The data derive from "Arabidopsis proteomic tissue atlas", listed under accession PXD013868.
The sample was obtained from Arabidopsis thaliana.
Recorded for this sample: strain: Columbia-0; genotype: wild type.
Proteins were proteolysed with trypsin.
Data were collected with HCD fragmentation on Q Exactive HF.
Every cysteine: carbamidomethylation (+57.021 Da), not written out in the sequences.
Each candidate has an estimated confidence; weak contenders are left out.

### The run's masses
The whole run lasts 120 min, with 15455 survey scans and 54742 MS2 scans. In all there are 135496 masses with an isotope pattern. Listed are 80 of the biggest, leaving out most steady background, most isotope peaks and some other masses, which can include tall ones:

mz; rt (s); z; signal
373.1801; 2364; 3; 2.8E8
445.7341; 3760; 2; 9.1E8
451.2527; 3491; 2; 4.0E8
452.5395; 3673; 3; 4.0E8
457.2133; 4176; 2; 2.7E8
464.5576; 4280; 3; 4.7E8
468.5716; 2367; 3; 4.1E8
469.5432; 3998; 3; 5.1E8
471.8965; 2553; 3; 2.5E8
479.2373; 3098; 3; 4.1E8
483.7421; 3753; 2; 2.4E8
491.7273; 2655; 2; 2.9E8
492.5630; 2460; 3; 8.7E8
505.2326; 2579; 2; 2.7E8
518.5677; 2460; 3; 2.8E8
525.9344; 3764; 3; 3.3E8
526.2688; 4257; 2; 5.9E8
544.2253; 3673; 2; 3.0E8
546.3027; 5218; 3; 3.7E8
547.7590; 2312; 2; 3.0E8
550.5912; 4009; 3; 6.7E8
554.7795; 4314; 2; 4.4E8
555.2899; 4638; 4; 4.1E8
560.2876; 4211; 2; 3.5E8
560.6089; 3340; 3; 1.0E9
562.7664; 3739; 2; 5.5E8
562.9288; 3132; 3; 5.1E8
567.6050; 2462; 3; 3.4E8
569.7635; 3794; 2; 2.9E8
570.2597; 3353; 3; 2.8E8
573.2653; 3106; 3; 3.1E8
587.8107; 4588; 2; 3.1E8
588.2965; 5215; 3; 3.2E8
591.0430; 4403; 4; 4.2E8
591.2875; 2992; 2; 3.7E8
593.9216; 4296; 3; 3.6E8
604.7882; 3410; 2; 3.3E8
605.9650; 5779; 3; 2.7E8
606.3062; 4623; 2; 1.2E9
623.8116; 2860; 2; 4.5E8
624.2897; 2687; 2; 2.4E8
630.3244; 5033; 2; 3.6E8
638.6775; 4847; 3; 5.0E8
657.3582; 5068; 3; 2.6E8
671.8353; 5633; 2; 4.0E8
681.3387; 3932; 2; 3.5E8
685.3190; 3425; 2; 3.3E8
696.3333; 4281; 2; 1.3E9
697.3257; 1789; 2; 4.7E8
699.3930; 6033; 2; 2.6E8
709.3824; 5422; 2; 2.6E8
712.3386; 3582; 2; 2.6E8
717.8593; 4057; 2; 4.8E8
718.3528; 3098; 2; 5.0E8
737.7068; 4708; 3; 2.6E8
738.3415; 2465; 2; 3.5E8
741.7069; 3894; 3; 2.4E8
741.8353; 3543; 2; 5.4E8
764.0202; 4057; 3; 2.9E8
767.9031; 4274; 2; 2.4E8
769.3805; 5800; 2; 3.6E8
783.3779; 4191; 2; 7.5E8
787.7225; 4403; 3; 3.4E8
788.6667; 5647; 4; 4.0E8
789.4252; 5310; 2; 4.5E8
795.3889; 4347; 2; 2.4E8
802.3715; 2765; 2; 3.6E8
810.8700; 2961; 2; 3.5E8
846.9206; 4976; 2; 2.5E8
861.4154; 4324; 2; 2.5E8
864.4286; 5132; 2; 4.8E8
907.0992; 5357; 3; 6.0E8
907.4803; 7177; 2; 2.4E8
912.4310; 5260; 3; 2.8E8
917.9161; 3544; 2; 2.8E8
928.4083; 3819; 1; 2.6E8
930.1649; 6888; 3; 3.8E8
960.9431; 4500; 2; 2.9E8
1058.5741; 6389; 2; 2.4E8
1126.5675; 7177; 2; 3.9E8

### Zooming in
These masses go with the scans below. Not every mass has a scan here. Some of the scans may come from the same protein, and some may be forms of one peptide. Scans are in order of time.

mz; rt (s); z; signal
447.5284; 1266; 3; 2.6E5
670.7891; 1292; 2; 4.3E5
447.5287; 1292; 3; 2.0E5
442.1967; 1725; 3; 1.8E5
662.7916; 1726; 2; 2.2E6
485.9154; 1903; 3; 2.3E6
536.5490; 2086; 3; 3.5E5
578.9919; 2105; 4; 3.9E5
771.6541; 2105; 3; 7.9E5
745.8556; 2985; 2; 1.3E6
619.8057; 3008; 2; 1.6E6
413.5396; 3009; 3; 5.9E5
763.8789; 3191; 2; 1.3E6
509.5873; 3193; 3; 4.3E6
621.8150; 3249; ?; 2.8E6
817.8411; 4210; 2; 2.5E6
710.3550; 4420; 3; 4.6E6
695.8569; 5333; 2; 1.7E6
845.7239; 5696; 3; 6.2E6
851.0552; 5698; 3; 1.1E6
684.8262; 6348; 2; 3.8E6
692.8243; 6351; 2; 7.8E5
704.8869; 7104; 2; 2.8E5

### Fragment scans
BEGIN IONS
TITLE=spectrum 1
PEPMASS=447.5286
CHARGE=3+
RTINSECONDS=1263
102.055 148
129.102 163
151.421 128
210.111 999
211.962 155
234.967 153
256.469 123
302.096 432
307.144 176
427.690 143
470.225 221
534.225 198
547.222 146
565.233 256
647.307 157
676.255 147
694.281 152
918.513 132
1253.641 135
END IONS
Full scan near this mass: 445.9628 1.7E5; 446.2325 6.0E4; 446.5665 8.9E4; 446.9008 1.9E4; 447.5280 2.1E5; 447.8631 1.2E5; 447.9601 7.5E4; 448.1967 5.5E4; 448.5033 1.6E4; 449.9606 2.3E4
Fragment matches:
y4 565.233
b4-CH4SO 470.225
b4 534.225
y2 307.144
y1-H2O 129.102
b5 647.307
y5 694.281
immonium E 102.055
y5-H2O 676.255
y4-H2O 547.222
Top candidate: KEEM[Oxidation]IEEECK (prob. 90%)
Source protein: Protein CROWDED NUCLEI 2 (CRWN2, Q9SAF6)

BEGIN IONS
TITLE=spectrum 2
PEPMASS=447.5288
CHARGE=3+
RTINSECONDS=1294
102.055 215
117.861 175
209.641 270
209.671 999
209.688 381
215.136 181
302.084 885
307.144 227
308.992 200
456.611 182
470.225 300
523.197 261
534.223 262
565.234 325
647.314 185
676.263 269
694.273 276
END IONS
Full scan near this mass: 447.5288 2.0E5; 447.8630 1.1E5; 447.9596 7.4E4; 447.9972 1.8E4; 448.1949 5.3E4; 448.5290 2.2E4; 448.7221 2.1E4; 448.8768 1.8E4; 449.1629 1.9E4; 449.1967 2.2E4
Same precursor as scan 1. Shared peaks include that scan's b4, b5, y2, y4 and y5.
Fragment matches:
y4 565.234
b4-CH4SO 470.225
y5 694.273
y5-H2O 676.263
b4 534.223
y2 307.144
immonium E 102.055
b5 647.314
Top candidate: KEEM[Oxidation]IEEECK (prob. 90%)
Source protein: Protein CROWDED NUCLEI 2 (CRWN2, Q9SAF6)

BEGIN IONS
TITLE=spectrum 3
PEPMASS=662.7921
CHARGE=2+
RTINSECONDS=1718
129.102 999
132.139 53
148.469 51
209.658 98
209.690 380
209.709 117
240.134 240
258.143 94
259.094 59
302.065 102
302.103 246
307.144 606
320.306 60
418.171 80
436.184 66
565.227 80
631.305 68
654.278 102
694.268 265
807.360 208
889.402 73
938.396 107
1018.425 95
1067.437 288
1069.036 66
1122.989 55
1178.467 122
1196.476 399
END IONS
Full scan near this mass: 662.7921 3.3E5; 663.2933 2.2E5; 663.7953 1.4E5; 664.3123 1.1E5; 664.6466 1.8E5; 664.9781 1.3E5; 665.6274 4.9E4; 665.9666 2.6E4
Against scan 1, this peptide measures about 15.99 Da lighter. Recurring here: scan 1's y2, y4 and y5. Shifted by that mass: that scan's b5 to 631.305.
Fragment matches:
y1-H2O 129.102
y2 307.144
y9 1196.476
y8 1067.437
y5 694.268
b2-H2O 240.134
y6 807.360
b9 1178.467
y7 938.396
parent-NH3^2 654.278
b8 1018.425
b2 258.143
y3-H2O 418.171
y4 565.227
b7 889.402
b5 631.305
y3 436.184
internal EE 259.094
Top candidate: KEEMIEEECK (prob. 99%)
Source protein: Protein CROWDED NUCLEI 2 (CRWN2, Q9SAF6)

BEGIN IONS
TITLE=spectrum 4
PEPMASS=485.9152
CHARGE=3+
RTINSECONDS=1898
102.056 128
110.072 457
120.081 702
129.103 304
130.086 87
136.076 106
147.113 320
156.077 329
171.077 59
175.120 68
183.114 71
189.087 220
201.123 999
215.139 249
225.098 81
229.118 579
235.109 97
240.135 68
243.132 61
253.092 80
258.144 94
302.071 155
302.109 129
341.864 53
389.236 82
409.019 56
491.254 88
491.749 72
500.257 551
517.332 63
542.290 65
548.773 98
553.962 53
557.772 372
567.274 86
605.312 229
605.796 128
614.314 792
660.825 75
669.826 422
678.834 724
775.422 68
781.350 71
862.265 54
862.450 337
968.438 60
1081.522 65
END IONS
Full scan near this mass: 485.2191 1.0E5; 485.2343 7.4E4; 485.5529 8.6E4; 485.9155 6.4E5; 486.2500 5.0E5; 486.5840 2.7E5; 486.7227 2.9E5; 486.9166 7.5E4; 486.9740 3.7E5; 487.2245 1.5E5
Fragment matches:
a2 201.123
y10^2 614.314
y11^2 678.834
b2 229.118
y8^2 500.257
immonium H 110.072
y11-H2O^2 669.826
y9^2 557.772
y7 862.450
y1 147.113
y1-H2O 129.103
internal EI-CO 215.139
y10-H2O^2 605.312
immonium E 102.056
y10-NH3^2 605.796
y9-H2O^2 548.773
y2-H2O 258.144
y8-H2O^2 491.254
y1-NH3 130.086
y3 389.236
internal HS 225.098
internal DH 253.092
y8-NH3^2 491.749
y6 775.422
y4 517.332
internal EI 243.132
Top candidate: VEIDHSEEKLEK (prob. 99%)
Source protein: Protein CROWDED NUCLEI 2 (CRWN2, Q9SAF6)

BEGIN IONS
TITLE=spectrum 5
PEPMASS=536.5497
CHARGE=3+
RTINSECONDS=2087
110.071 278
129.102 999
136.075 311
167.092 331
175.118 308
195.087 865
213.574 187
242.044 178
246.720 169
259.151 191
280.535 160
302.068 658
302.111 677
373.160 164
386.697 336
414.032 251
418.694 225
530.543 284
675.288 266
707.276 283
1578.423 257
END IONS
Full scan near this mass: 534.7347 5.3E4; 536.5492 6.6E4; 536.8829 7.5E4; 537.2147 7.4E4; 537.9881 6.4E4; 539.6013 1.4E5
Fragment matches:
b2 195.087
y6-CH4SO^2 386.697
a2 167.092
y1 175.118
parent-H2O^3 530.543
y11^2 707.276
immonium H 110.071
y6^2 418.694
y3^2 259.151
Top candidate: GHTDDMDM[Oxidation]GDWRR (prob. 85%)
Source protein: Protein CROWDED NUCLEI 2 (CRWN2, Q9SAF6)

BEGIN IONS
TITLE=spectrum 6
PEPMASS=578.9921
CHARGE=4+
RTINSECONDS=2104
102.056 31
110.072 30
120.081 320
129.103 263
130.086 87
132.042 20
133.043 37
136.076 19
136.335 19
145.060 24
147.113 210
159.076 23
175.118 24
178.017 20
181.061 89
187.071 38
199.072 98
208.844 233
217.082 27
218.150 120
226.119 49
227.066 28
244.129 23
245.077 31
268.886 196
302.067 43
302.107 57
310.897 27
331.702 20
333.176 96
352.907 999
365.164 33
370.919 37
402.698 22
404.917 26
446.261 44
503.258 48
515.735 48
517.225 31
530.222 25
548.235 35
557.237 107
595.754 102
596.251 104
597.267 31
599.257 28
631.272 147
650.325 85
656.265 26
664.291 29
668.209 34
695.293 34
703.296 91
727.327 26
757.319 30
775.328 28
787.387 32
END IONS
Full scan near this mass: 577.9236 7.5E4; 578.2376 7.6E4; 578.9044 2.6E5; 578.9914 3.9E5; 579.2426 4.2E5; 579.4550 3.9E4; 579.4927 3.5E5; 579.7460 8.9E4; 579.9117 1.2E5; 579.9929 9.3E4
Fragment matches:
immonium F 120.081
y1-H2O 129.103
y1 147.113
y11^2 631.272
y10^2 iso1 596.251
y10^2 595.754
y13^2 703.296
y1-NH3 130.086
y6 650.325
y5 503.258
y9^2 515.735
immonium C(cam) 133.043
y7 787.387
b2 245.077
a1 102.056
immonium H 110.072
b7-H2O 775.328
b2-H2O 227.066
a2 217.082
Top candidate: EDFDKGTDGSACNEHFGNGQK (prob. 90%)
Source protein: ENHANCER OF AG-4 protein 2 (HUA2, Q9XER9)

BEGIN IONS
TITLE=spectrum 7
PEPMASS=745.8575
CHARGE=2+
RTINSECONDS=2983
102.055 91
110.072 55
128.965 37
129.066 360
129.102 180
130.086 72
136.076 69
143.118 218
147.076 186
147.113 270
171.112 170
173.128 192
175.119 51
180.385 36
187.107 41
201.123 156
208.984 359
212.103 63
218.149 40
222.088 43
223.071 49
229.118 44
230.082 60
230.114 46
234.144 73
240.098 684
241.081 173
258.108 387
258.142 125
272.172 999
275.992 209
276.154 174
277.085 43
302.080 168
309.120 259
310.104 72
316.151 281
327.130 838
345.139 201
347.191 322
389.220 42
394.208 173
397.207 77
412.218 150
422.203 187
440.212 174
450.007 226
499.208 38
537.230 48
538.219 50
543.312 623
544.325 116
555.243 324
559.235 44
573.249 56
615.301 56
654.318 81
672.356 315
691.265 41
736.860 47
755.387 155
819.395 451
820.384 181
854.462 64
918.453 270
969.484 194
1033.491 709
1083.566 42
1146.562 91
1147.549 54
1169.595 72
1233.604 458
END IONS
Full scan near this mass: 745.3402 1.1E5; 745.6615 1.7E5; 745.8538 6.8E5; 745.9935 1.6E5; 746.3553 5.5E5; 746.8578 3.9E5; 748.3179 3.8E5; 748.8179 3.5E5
Fragment matches:
b3-H2O 327.130
y9 1033.491
b2-H2O 240.098
y5 543.312
y11 1233.604
y7 819.395
b2 258.108
b5-H2O 555.243
y3 347.191
y6 672.356
internal SLD 316.151
y1 147.113
y8 918.453
internal VA-CO 143.118
b3 345.139
y9-CH4SO 969.484
internal SL-CO 173.128
y1-H2O 129.102
b4-H2O 440.212
y2 276.154
b2-NH3 241.081
internal VA 171.112
internal SL 201.123
y7-CH4SO 755.387
y2-H2O 258.142
y10 1146.562
a1 102.055
internal EPVA 397.207
y11-CH4SO 1169.595
y1-NH3 130.086
y8-CH4SO 854.462
b5 573.249
a2 230.114
internal LD 229.118
internal M[Oxidation]E 277.085
Top candidate: EQSLDVM[Oxidation]EPVAEK (prob. 99%)
Source protein: ENHANCER OF AG-4 protein 2 (HUA2, Q9XER9)

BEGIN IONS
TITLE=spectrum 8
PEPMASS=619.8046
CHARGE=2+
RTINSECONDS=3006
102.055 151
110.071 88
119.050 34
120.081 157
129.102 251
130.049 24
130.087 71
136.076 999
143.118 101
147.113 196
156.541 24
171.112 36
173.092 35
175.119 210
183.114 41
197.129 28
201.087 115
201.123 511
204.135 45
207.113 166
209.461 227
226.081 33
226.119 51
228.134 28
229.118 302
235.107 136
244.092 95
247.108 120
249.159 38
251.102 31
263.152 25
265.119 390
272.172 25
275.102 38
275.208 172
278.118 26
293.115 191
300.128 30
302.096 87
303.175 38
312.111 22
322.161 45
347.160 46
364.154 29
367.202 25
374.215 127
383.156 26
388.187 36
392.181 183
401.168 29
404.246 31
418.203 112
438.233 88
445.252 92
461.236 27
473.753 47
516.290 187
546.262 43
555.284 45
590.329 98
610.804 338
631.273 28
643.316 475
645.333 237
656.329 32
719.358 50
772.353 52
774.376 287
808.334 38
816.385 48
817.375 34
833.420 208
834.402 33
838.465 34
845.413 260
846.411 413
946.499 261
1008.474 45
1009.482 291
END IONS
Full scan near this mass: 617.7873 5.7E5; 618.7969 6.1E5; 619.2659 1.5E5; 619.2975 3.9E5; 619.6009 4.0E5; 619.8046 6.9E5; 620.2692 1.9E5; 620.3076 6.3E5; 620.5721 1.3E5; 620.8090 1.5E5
Fragment matches:
immonium Y 136.076
a2 265.119
parent-H2O^2 610.804
y7 946.499
y1-H2O 129.102
y6 833.420
y1 147.113
b2 293.115
y2 275.208
a1 102.055
y4 590.329
y1-NH3 130.087
y6-NH3 816.385
y7^2 473.753
y8^2 555.284
b2-H2O 275.102
b3-H2O 388.187
y3 404.246
b5-H2O 631.273
Top candidate: EYLNEWEKK (prob. 99%)
Source protein: Protein CROWDED NUCLEI 2 (CRWN2, Q9SAF6)
Likely also present: DLYAEEAAAQR, 2+, precursor 618.79. Ions: y1 175.119, b2 229.118, y2 303.175, y3 374.215, b3 392.181, y4 445.252, y5 516.290, y6 645.333, y7 774.376, y8 845.413, y9 1008.474

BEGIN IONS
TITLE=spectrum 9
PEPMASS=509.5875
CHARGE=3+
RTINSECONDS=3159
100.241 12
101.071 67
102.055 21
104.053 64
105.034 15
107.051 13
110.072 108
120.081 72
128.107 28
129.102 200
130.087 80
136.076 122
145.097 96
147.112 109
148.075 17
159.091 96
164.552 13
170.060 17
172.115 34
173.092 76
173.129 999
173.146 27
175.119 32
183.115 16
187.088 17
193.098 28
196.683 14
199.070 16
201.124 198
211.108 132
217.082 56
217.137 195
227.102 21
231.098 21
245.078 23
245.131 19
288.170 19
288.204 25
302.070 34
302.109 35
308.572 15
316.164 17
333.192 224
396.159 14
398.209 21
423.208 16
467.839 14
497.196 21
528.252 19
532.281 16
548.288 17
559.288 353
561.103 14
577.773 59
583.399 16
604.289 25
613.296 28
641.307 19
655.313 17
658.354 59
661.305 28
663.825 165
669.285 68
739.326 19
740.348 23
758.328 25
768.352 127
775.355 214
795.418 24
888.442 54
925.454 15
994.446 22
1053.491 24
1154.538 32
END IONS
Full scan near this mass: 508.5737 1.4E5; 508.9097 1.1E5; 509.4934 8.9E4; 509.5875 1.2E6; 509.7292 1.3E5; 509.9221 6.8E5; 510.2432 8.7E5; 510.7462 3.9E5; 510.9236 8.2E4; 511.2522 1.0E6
Fragment matches:
a2 173.129
y4 559.288
y2 333.192
y1-H2O 129.102
b2 201.124
y11^2 663.825
y1 147.112
immonium H 110.072
internal TA-CO 145.097
immonium W 159.091
y1-NH3 130.087
internal TA 173.092
y9^2 577.773
y5 658.354
y9 1154.538
y10^2 613.296
y10-H2O^2 604.289
y8 1053.491
y6 795.418
internal PE 227.102
y6^2 398.209
internal TEEH 497.196
internal TE 231.098
immonium E 102.055
y2-NH3 316.164
y11-NH3^2 655.313
b2-H2O 183.115
Top candidate: TVTATEEHVPEWK (prob. 99%)
Source protein: Probable metal-nicotianamine transporter YSL6 (YSL6, Q6R3K6)

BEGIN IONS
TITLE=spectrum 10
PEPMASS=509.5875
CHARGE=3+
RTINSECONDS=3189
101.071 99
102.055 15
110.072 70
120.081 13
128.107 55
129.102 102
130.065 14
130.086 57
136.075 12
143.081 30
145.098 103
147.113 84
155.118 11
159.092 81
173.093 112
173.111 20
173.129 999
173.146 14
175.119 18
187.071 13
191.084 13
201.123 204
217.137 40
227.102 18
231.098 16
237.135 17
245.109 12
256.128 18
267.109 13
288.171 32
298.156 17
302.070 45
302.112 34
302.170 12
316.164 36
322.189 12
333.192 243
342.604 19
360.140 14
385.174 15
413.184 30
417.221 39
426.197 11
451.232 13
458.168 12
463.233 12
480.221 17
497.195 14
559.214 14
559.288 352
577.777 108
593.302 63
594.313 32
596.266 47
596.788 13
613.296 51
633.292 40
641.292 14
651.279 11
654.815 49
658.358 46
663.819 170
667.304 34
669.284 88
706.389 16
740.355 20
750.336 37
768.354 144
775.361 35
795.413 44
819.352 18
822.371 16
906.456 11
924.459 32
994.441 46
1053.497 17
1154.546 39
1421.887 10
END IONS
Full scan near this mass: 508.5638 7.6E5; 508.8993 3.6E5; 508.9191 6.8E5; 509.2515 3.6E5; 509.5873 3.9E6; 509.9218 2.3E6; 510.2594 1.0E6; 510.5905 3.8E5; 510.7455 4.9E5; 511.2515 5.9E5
The same precursor as scan 9. Recurring here: scan 9's y4, y5, y6, y8, y9, y9^2, y10^2 and y11^2.
Fragment matches:
a2 173.129
y4 559.288
y2 333.192
b2 201.123
y11^2 663.819
internal TA 173.093
y9^2 577.777
internal TA-CO 145.098
y1-H2O 129.102
y1 147.113
immonium W 159.092
immonium H 110.072
y1-NH3 130.086
y10^2 613.296
y11-H2O^2 654.815
y5 658.358
y6 795.413
y9 1154.546
y2-NH3 316.164
y7 924.459
internal PEW 413.184
internal PE 227.102
y8 1053.497
internal HV 237.135
internal TE 231.098
immonium E 102.055
internal TEEH 497.195
internal TEE 360.140
internal EH 267.109
internal EHVP 463.233
b3 302.170
b8-H2O^2 426.197
Top candidate: TVTATEEHVPEWK (prob. 99%)
Source protein: Probable metal-nicotianamine transporter YSL6 (YSL6, Q6R3K6)
Likely also present: HINDLLADSEGNAR, 3+, precursor 508.92. Ions: y1 175.119, y4 417.221, b4 480.221, b5 593.302, y6 633.292, b6 706.389

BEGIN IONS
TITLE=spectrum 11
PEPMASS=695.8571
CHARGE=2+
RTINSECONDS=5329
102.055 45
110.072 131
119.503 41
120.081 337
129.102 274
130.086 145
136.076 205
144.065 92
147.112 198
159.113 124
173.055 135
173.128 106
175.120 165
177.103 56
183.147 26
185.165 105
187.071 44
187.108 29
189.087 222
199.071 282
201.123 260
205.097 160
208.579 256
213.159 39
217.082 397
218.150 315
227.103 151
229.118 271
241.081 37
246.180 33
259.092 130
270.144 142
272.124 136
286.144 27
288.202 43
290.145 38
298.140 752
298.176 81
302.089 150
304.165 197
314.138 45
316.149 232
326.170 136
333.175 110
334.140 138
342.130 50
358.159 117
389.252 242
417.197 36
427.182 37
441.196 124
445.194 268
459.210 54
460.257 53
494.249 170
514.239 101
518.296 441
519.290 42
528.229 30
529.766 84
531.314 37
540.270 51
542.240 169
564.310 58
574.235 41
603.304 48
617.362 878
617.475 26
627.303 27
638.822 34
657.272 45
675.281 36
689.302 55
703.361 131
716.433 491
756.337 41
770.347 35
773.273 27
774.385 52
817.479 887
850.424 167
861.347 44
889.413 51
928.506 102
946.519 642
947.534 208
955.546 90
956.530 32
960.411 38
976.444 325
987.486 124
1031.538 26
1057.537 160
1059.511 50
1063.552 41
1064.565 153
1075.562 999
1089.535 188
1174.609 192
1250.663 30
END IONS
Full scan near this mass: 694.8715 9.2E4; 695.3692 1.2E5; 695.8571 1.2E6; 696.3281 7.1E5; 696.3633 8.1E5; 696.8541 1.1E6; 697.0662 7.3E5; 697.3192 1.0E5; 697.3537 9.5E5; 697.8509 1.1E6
Fragment matches:
y9 1075.562
y7 817.479
y5 617.362
b3-H2O 298.140
y8 946.519
y6 716.433
y4 518.296
b2 217.082
b2-H2O 199.071
internal VE 229.118
b4 445.194
internal TV 201.123
y3 389.252
b3 316.149
a2 189.087
y1 175.120
y9-H2O 1057.537
internal EE 259.092
internal VEE 358.159
internal TV-CO 173.128
y8-H2O 928.506
y9-NH3^2 529.766
internal TVEE 459.210
b6-H2O 657.272
immonium E 102.055
y2 288.202
b5 574.235
b7-H2O 756.337
b4-H2O 427.182
internal EE-H2O 241.081
a4 417.197
b6 675.281
Top candidate: DTVEETVVETLR (prob. 99%)
Source protein: Protein CROWDED NUCLEI 2 (CRWN2, Q9SAF6)
Likely also present: DAFAHFGDVVDAK, 2+, precursor 696.33. Ions: y1 147.112, b2 187.071, y2 218.150, y3 333.175, b3 334.140, y5 531.314, b5 542.240, b6 689.302, y7 703.361, b8 861.347, y9 987.486

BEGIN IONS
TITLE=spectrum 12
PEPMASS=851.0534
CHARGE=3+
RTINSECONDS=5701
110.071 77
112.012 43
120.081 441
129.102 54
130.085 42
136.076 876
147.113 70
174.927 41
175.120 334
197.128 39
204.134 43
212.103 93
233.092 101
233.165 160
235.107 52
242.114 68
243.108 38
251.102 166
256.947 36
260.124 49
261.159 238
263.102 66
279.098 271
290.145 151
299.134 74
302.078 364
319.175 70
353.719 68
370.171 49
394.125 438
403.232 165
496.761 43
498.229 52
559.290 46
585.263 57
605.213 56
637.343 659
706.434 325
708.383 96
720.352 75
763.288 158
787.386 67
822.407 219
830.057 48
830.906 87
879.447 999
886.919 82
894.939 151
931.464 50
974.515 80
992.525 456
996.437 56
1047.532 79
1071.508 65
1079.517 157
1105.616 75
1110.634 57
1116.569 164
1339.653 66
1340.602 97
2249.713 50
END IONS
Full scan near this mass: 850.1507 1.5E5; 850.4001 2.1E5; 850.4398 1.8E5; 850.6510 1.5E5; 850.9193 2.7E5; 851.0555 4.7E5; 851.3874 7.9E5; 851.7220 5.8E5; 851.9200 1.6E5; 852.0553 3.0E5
Fragment matches:
y8 879.447
immonium Y 136.076
y5 637.343
y9 992.525
immonium F 120.081
b3 394.125
y1 175.120
b2 279.098
y7 822.407
a2 251.102
y3 403.232
b7 763.288
y20^2 1079.517
y16^2 894.939
y2 290.145
y6 708.383
internal PN 212.103
y15^2 830.906
y9-H2O 974.515
immonium H 110.071
y10 1105.616
internal PNS 299.134
y5^2 319.175
y14^2 787.386
y12 1339.653
internal PNSAQS 585.263
b5 605.213
internal PNSAQ 498.229
internal SF 235.107
internal PNSA 370.171
y9^2 496.761
internal GNA 243.108
Top candidate: YDDPNSAQSSFSM[Oxidation]LLGNAPHLDR (prob. 99%)
Source protein: Peptidyl-prolyl cis-trans isomerase CYP23 (CYP23, Q8LDR3)

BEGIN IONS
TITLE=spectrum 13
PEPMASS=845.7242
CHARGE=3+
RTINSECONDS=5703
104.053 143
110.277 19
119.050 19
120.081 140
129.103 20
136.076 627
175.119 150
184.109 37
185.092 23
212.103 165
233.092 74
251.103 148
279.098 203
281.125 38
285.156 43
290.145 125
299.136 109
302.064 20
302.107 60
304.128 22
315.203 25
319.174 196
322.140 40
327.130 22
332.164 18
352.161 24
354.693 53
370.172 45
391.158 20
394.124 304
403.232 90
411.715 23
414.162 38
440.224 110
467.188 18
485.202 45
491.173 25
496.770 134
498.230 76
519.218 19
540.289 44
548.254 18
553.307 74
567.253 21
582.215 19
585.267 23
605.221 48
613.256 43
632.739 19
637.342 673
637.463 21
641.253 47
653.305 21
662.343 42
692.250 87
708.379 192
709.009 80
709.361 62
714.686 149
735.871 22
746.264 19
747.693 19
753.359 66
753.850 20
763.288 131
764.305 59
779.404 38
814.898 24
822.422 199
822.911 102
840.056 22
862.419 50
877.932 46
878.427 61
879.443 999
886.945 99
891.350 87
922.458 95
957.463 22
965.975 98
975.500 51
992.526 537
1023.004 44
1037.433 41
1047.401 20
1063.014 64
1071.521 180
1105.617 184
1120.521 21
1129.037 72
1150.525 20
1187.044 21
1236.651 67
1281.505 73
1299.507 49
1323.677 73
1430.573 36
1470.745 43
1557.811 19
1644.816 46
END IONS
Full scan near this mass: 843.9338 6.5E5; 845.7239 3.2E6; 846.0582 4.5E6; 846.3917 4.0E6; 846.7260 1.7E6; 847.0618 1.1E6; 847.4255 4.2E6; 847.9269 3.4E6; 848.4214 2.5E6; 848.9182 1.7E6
Compared with scan 12, this peptide measures about 15.99 Da lighter. The peaks in common include that scan's y5, y5^2, y6, y7, y8, y9, y9^2 and y10. Shifted by that mass, divided by the ion's charge: scan 12's y12 to 1323.677, y14^2 to 779.404, y15^2 to 822.911, y16^2 to 886.945, y20^2 to 1071.521.
Fragment matches:
y8 879.443
y5 637.342
immonium Y 136.076
y9 992.526
b3 394.124
b2 279.098
y7 822.422
y5^2 319.174
y6 708.379
y10 1105.617
y20^2 1071.521
internal PN 212.103
y1 175.119
y20^3 714.686
a2 251.103
immonium M 104.053
immonium F 120.081
y9^2 496.770
b7 763.288
y2 290.145
y8^2 440.224
internal PNS 299.136
y15^2 822.911
y16^2 886.945
y18^2 965.975
y17^2 922.458
y3 403.232
b8 891.350
b6 692.250
internal PNSAQ 498.230
y10^2 553.307
b12-H2O 1281.505
y12 1323.677
y21^2 1129.037
y11 1236.651
y20-NH3^2 1063.014
y16-NH3^2 878.427
y6^2 354.693
y9-NH3 975.500
y8-NH3 862.419
b12 1299.507
b5 605.221
y15 1644.816
y16-H2O^2 877.932
internal PNSA 370.172
y19^2 1023.004
y4 540.289
y13 1470.745
internal LGN 285.156
y12^2 662.343
internal SSF 322.140
y14^2 779.404
internal PNS-H2O 281.125
internal DPNS 414.162
internal PN-CO 184.109
b4 491.173
internal PNSAQS 585.267
y7^2 411.715
internal SSF-H2O 304.128
y13^2 735.871
y18-NH3^2 957.463
internal DPN 327.130
parent-NH3^3 840.056
y21-NH3^2 1120.521
b10-H2O 1047.401
b7-NH3 746.264
internal SML 332.164
Top candidate: YDDPNSAQSSFSMLLGNAPHLDR (prob. 99%)
Source protein: Peptidyl-prolyl cis-trans isomerase CYP23 (CYP23, Q8LDR3)

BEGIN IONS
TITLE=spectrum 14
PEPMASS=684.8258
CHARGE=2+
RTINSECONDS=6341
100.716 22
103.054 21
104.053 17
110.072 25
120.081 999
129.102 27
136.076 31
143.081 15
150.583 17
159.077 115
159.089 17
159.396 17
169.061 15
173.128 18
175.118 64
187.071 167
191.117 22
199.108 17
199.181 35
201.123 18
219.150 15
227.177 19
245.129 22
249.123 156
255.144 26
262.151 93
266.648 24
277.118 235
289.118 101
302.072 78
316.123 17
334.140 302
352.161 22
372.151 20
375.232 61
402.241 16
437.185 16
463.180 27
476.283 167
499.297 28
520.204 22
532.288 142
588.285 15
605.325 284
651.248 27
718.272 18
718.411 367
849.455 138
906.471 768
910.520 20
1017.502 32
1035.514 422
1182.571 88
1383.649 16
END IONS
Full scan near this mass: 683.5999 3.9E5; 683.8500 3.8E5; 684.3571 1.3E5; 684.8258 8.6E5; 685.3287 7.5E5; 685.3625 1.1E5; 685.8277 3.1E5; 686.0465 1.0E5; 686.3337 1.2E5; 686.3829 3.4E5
Fragment matches:
immonium F 120.081
y8 906.471
y9 1035.514
y6 718.411
b3 334.140
y5 605.325
internal FE 277.118
b2 187.071
y4 476.283
internal FE-CO 249.123
y7 849.455
a2 159.077
y2 262.151
y10 1182.571
y1 175.118
y3 375.232
y9-H2O 1017.502
b4 463.180
b6 651.248
b5 520.204
internal LS-CO 173.128
internal LS 201.123
immonium M 104.053
b2-H2O 169.061
Top candidate: DAFEGMLETLSR (prob. 99%)
Source protein: ENHANCER OF AG-4 protein 2 (HUA2, Q9XER9)

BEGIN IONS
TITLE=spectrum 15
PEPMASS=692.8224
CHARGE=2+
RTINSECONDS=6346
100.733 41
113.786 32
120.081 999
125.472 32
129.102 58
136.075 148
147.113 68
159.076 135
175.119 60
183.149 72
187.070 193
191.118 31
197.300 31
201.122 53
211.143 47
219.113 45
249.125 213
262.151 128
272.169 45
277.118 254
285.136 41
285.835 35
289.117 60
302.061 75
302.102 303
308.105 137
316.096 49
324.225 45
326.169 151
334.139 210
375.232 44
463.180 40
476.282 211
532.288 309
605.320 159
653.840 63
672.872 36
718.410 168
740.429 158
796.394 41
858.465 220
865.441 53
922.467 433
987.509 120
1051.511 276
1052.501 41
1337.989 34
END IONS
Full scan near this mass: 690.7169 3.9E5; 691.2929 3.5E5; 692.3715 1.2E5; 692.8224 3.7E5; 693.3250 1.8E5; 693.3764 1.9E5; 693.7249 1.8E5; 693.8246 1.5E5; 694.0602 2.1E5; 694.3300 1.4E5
Compared with scan 14, this peptide measures about 15.99 Da heavier. The peaks in common include that scan's b3, b4, y1, y2, y3, y4, y5 and y6. Moved by the same mass: scan 14's y7 to 865.441, y8 to 922.467, y9 to 1051.511.
Fragment matches:
immonium F 120.081
y8 922.467
y9 1051.511
internal FE 277.118
y8-CH4SO 858.465
internal FE-CO 249.125
y4 476.282
b3 334.139
b2 187.070
y6 718.410
y5 605.320
a2 159.076
y2 262.151
y9-CH4SO 987.509
y1 175.119
internal LS 201.122
y7 865.441
internal AF 219.113
y3 375.232
b4 463.180
internal AF-CO 191.118
Top candidate: DAFEGM[Oxidation]LETLSR (prob. 99%)
Source protein: ENHANCER OF AG-4 protein 2 (HUA2, Q9XER9)

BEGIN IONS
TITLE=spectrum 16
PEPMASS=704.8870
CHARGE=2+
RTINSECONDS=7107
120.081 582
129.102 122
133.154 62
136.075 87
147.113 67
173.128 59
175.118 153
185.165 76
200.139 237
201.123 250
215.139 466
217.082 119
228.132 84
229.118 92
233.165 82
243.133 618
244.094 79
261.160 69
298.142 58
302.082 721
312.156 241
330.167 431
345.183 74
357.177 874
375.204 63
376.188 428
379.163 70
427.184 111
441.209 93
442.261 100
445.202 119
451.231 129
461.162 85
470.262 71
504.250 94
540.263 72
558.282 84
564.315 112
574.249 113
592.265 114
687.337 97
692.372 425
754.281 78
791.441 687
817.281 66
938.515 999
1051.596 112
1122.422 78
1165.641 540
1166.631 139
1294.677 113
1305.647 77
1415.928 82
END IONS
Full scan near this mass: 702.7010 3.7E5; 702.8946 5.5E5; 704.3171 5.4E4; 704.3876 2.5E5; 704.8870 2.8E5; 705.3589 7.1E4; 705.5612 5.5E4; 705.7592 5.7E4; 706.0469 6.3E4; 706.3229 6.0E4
Fragment matches:
y7 938.515
b3 357.177
y6 791.441
b2 243.133
immonium F 120.081
y9 1165.641
a2 215.139
y5 692.372
internal NL-CO 200.139
y1 175.118
y3 451.231
y10 1294.677
y8 1051.596
y4 564.315
internal NL 228.132
internal LF-CO 233.165
internal EN 244.094
b4 470.262
internal LF 261.160
internal NLF 375.204
Top candidate: IENLFVQIFER via the M+1 peak (prob. 99%)
Source protein: Inner centromere protein, ARK-binding region protein (WYR, Q9FM57)

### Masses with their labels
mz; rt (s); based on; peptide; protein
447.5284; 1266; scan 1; KEEM[Oxidation]IEEECK; CRWN2
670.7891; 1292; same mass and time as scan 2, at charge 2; KEEM[Oxidation]IEEECK; CRWN2
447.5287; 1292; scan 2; KEEM[Oxidation]IEEECK; CRWN2
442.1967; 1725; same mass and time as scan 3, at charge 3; KEEMIEEECK; CRWN2
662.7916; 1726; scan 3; KEEMIEEECK; CRWN2
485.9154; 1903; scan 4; VEIDHSEEKLEK; CRWN2
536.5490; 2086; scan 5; GHTDDMDM[Oxidation]GDWRR; CRWN2
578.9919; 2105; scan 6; EDFDKGTDGSACNEHFGNGQK; HUA2
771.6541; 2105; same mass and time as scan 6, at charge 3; EDFDKGTDGSACNEHFGNGQK; HUA2
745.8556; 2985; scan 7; EQSLDVM[Oxidation]EPVAEK; HUA2
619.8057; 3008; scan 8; EYLNEWEKK; CRWN2
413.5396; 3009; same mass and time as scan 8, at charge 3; EYLNEWEKK; CRWN2
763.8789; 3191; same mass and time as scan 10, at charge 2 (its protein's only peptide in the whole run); TVTATEEHVPEWK; YSL6 (rests on one peptide)
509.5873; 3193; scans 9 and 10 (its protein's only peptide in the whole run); TVTATEEHVPEWK; YSL6 (rests on one peptide)
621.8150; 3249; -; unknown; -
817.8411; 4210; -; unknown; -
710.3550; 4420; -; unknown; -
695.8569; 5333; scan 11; DTVEETVVETLR; CRWN2
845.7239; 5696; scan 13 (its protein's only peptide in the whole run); YDDPNSAQSSFSMLLGNAPHLDR; CYP23 (rests on one peptide)
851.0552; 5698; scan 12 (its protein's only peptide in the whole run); YDDPNSAQSSFSM[Oxidation]LLGNAPHLDR; CYP23 (rests on one peptide)
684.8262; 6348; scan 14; DAFEGMLETLSR; HUA2
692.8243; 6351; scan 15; DAFEGM[Oxidation]LETLSR; HUA2
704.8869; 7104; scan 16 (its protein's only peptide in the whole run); IENLFVQIFER via the M+1 peak; WYR (rests on one peptide)

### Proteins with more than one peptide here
- Scans 1, 2, 3, 4, 5, 8 and 11: 5 peptides of Protein CROWDED NUCLEI 2 (CRWN2, Q9SAF6). These scans cover residues 53-65, 263-271, 416-427, 498-507 and 1034-1045 of its 1128 residues.
- Scans 6, 7, 14 and 15: 3 peptides of ENHANCER OF AG-4 protein 2 (HUA2, Q9XER9). These scans cover residues 209-229, 777-788 and 1038-1050 of its 1392 residues.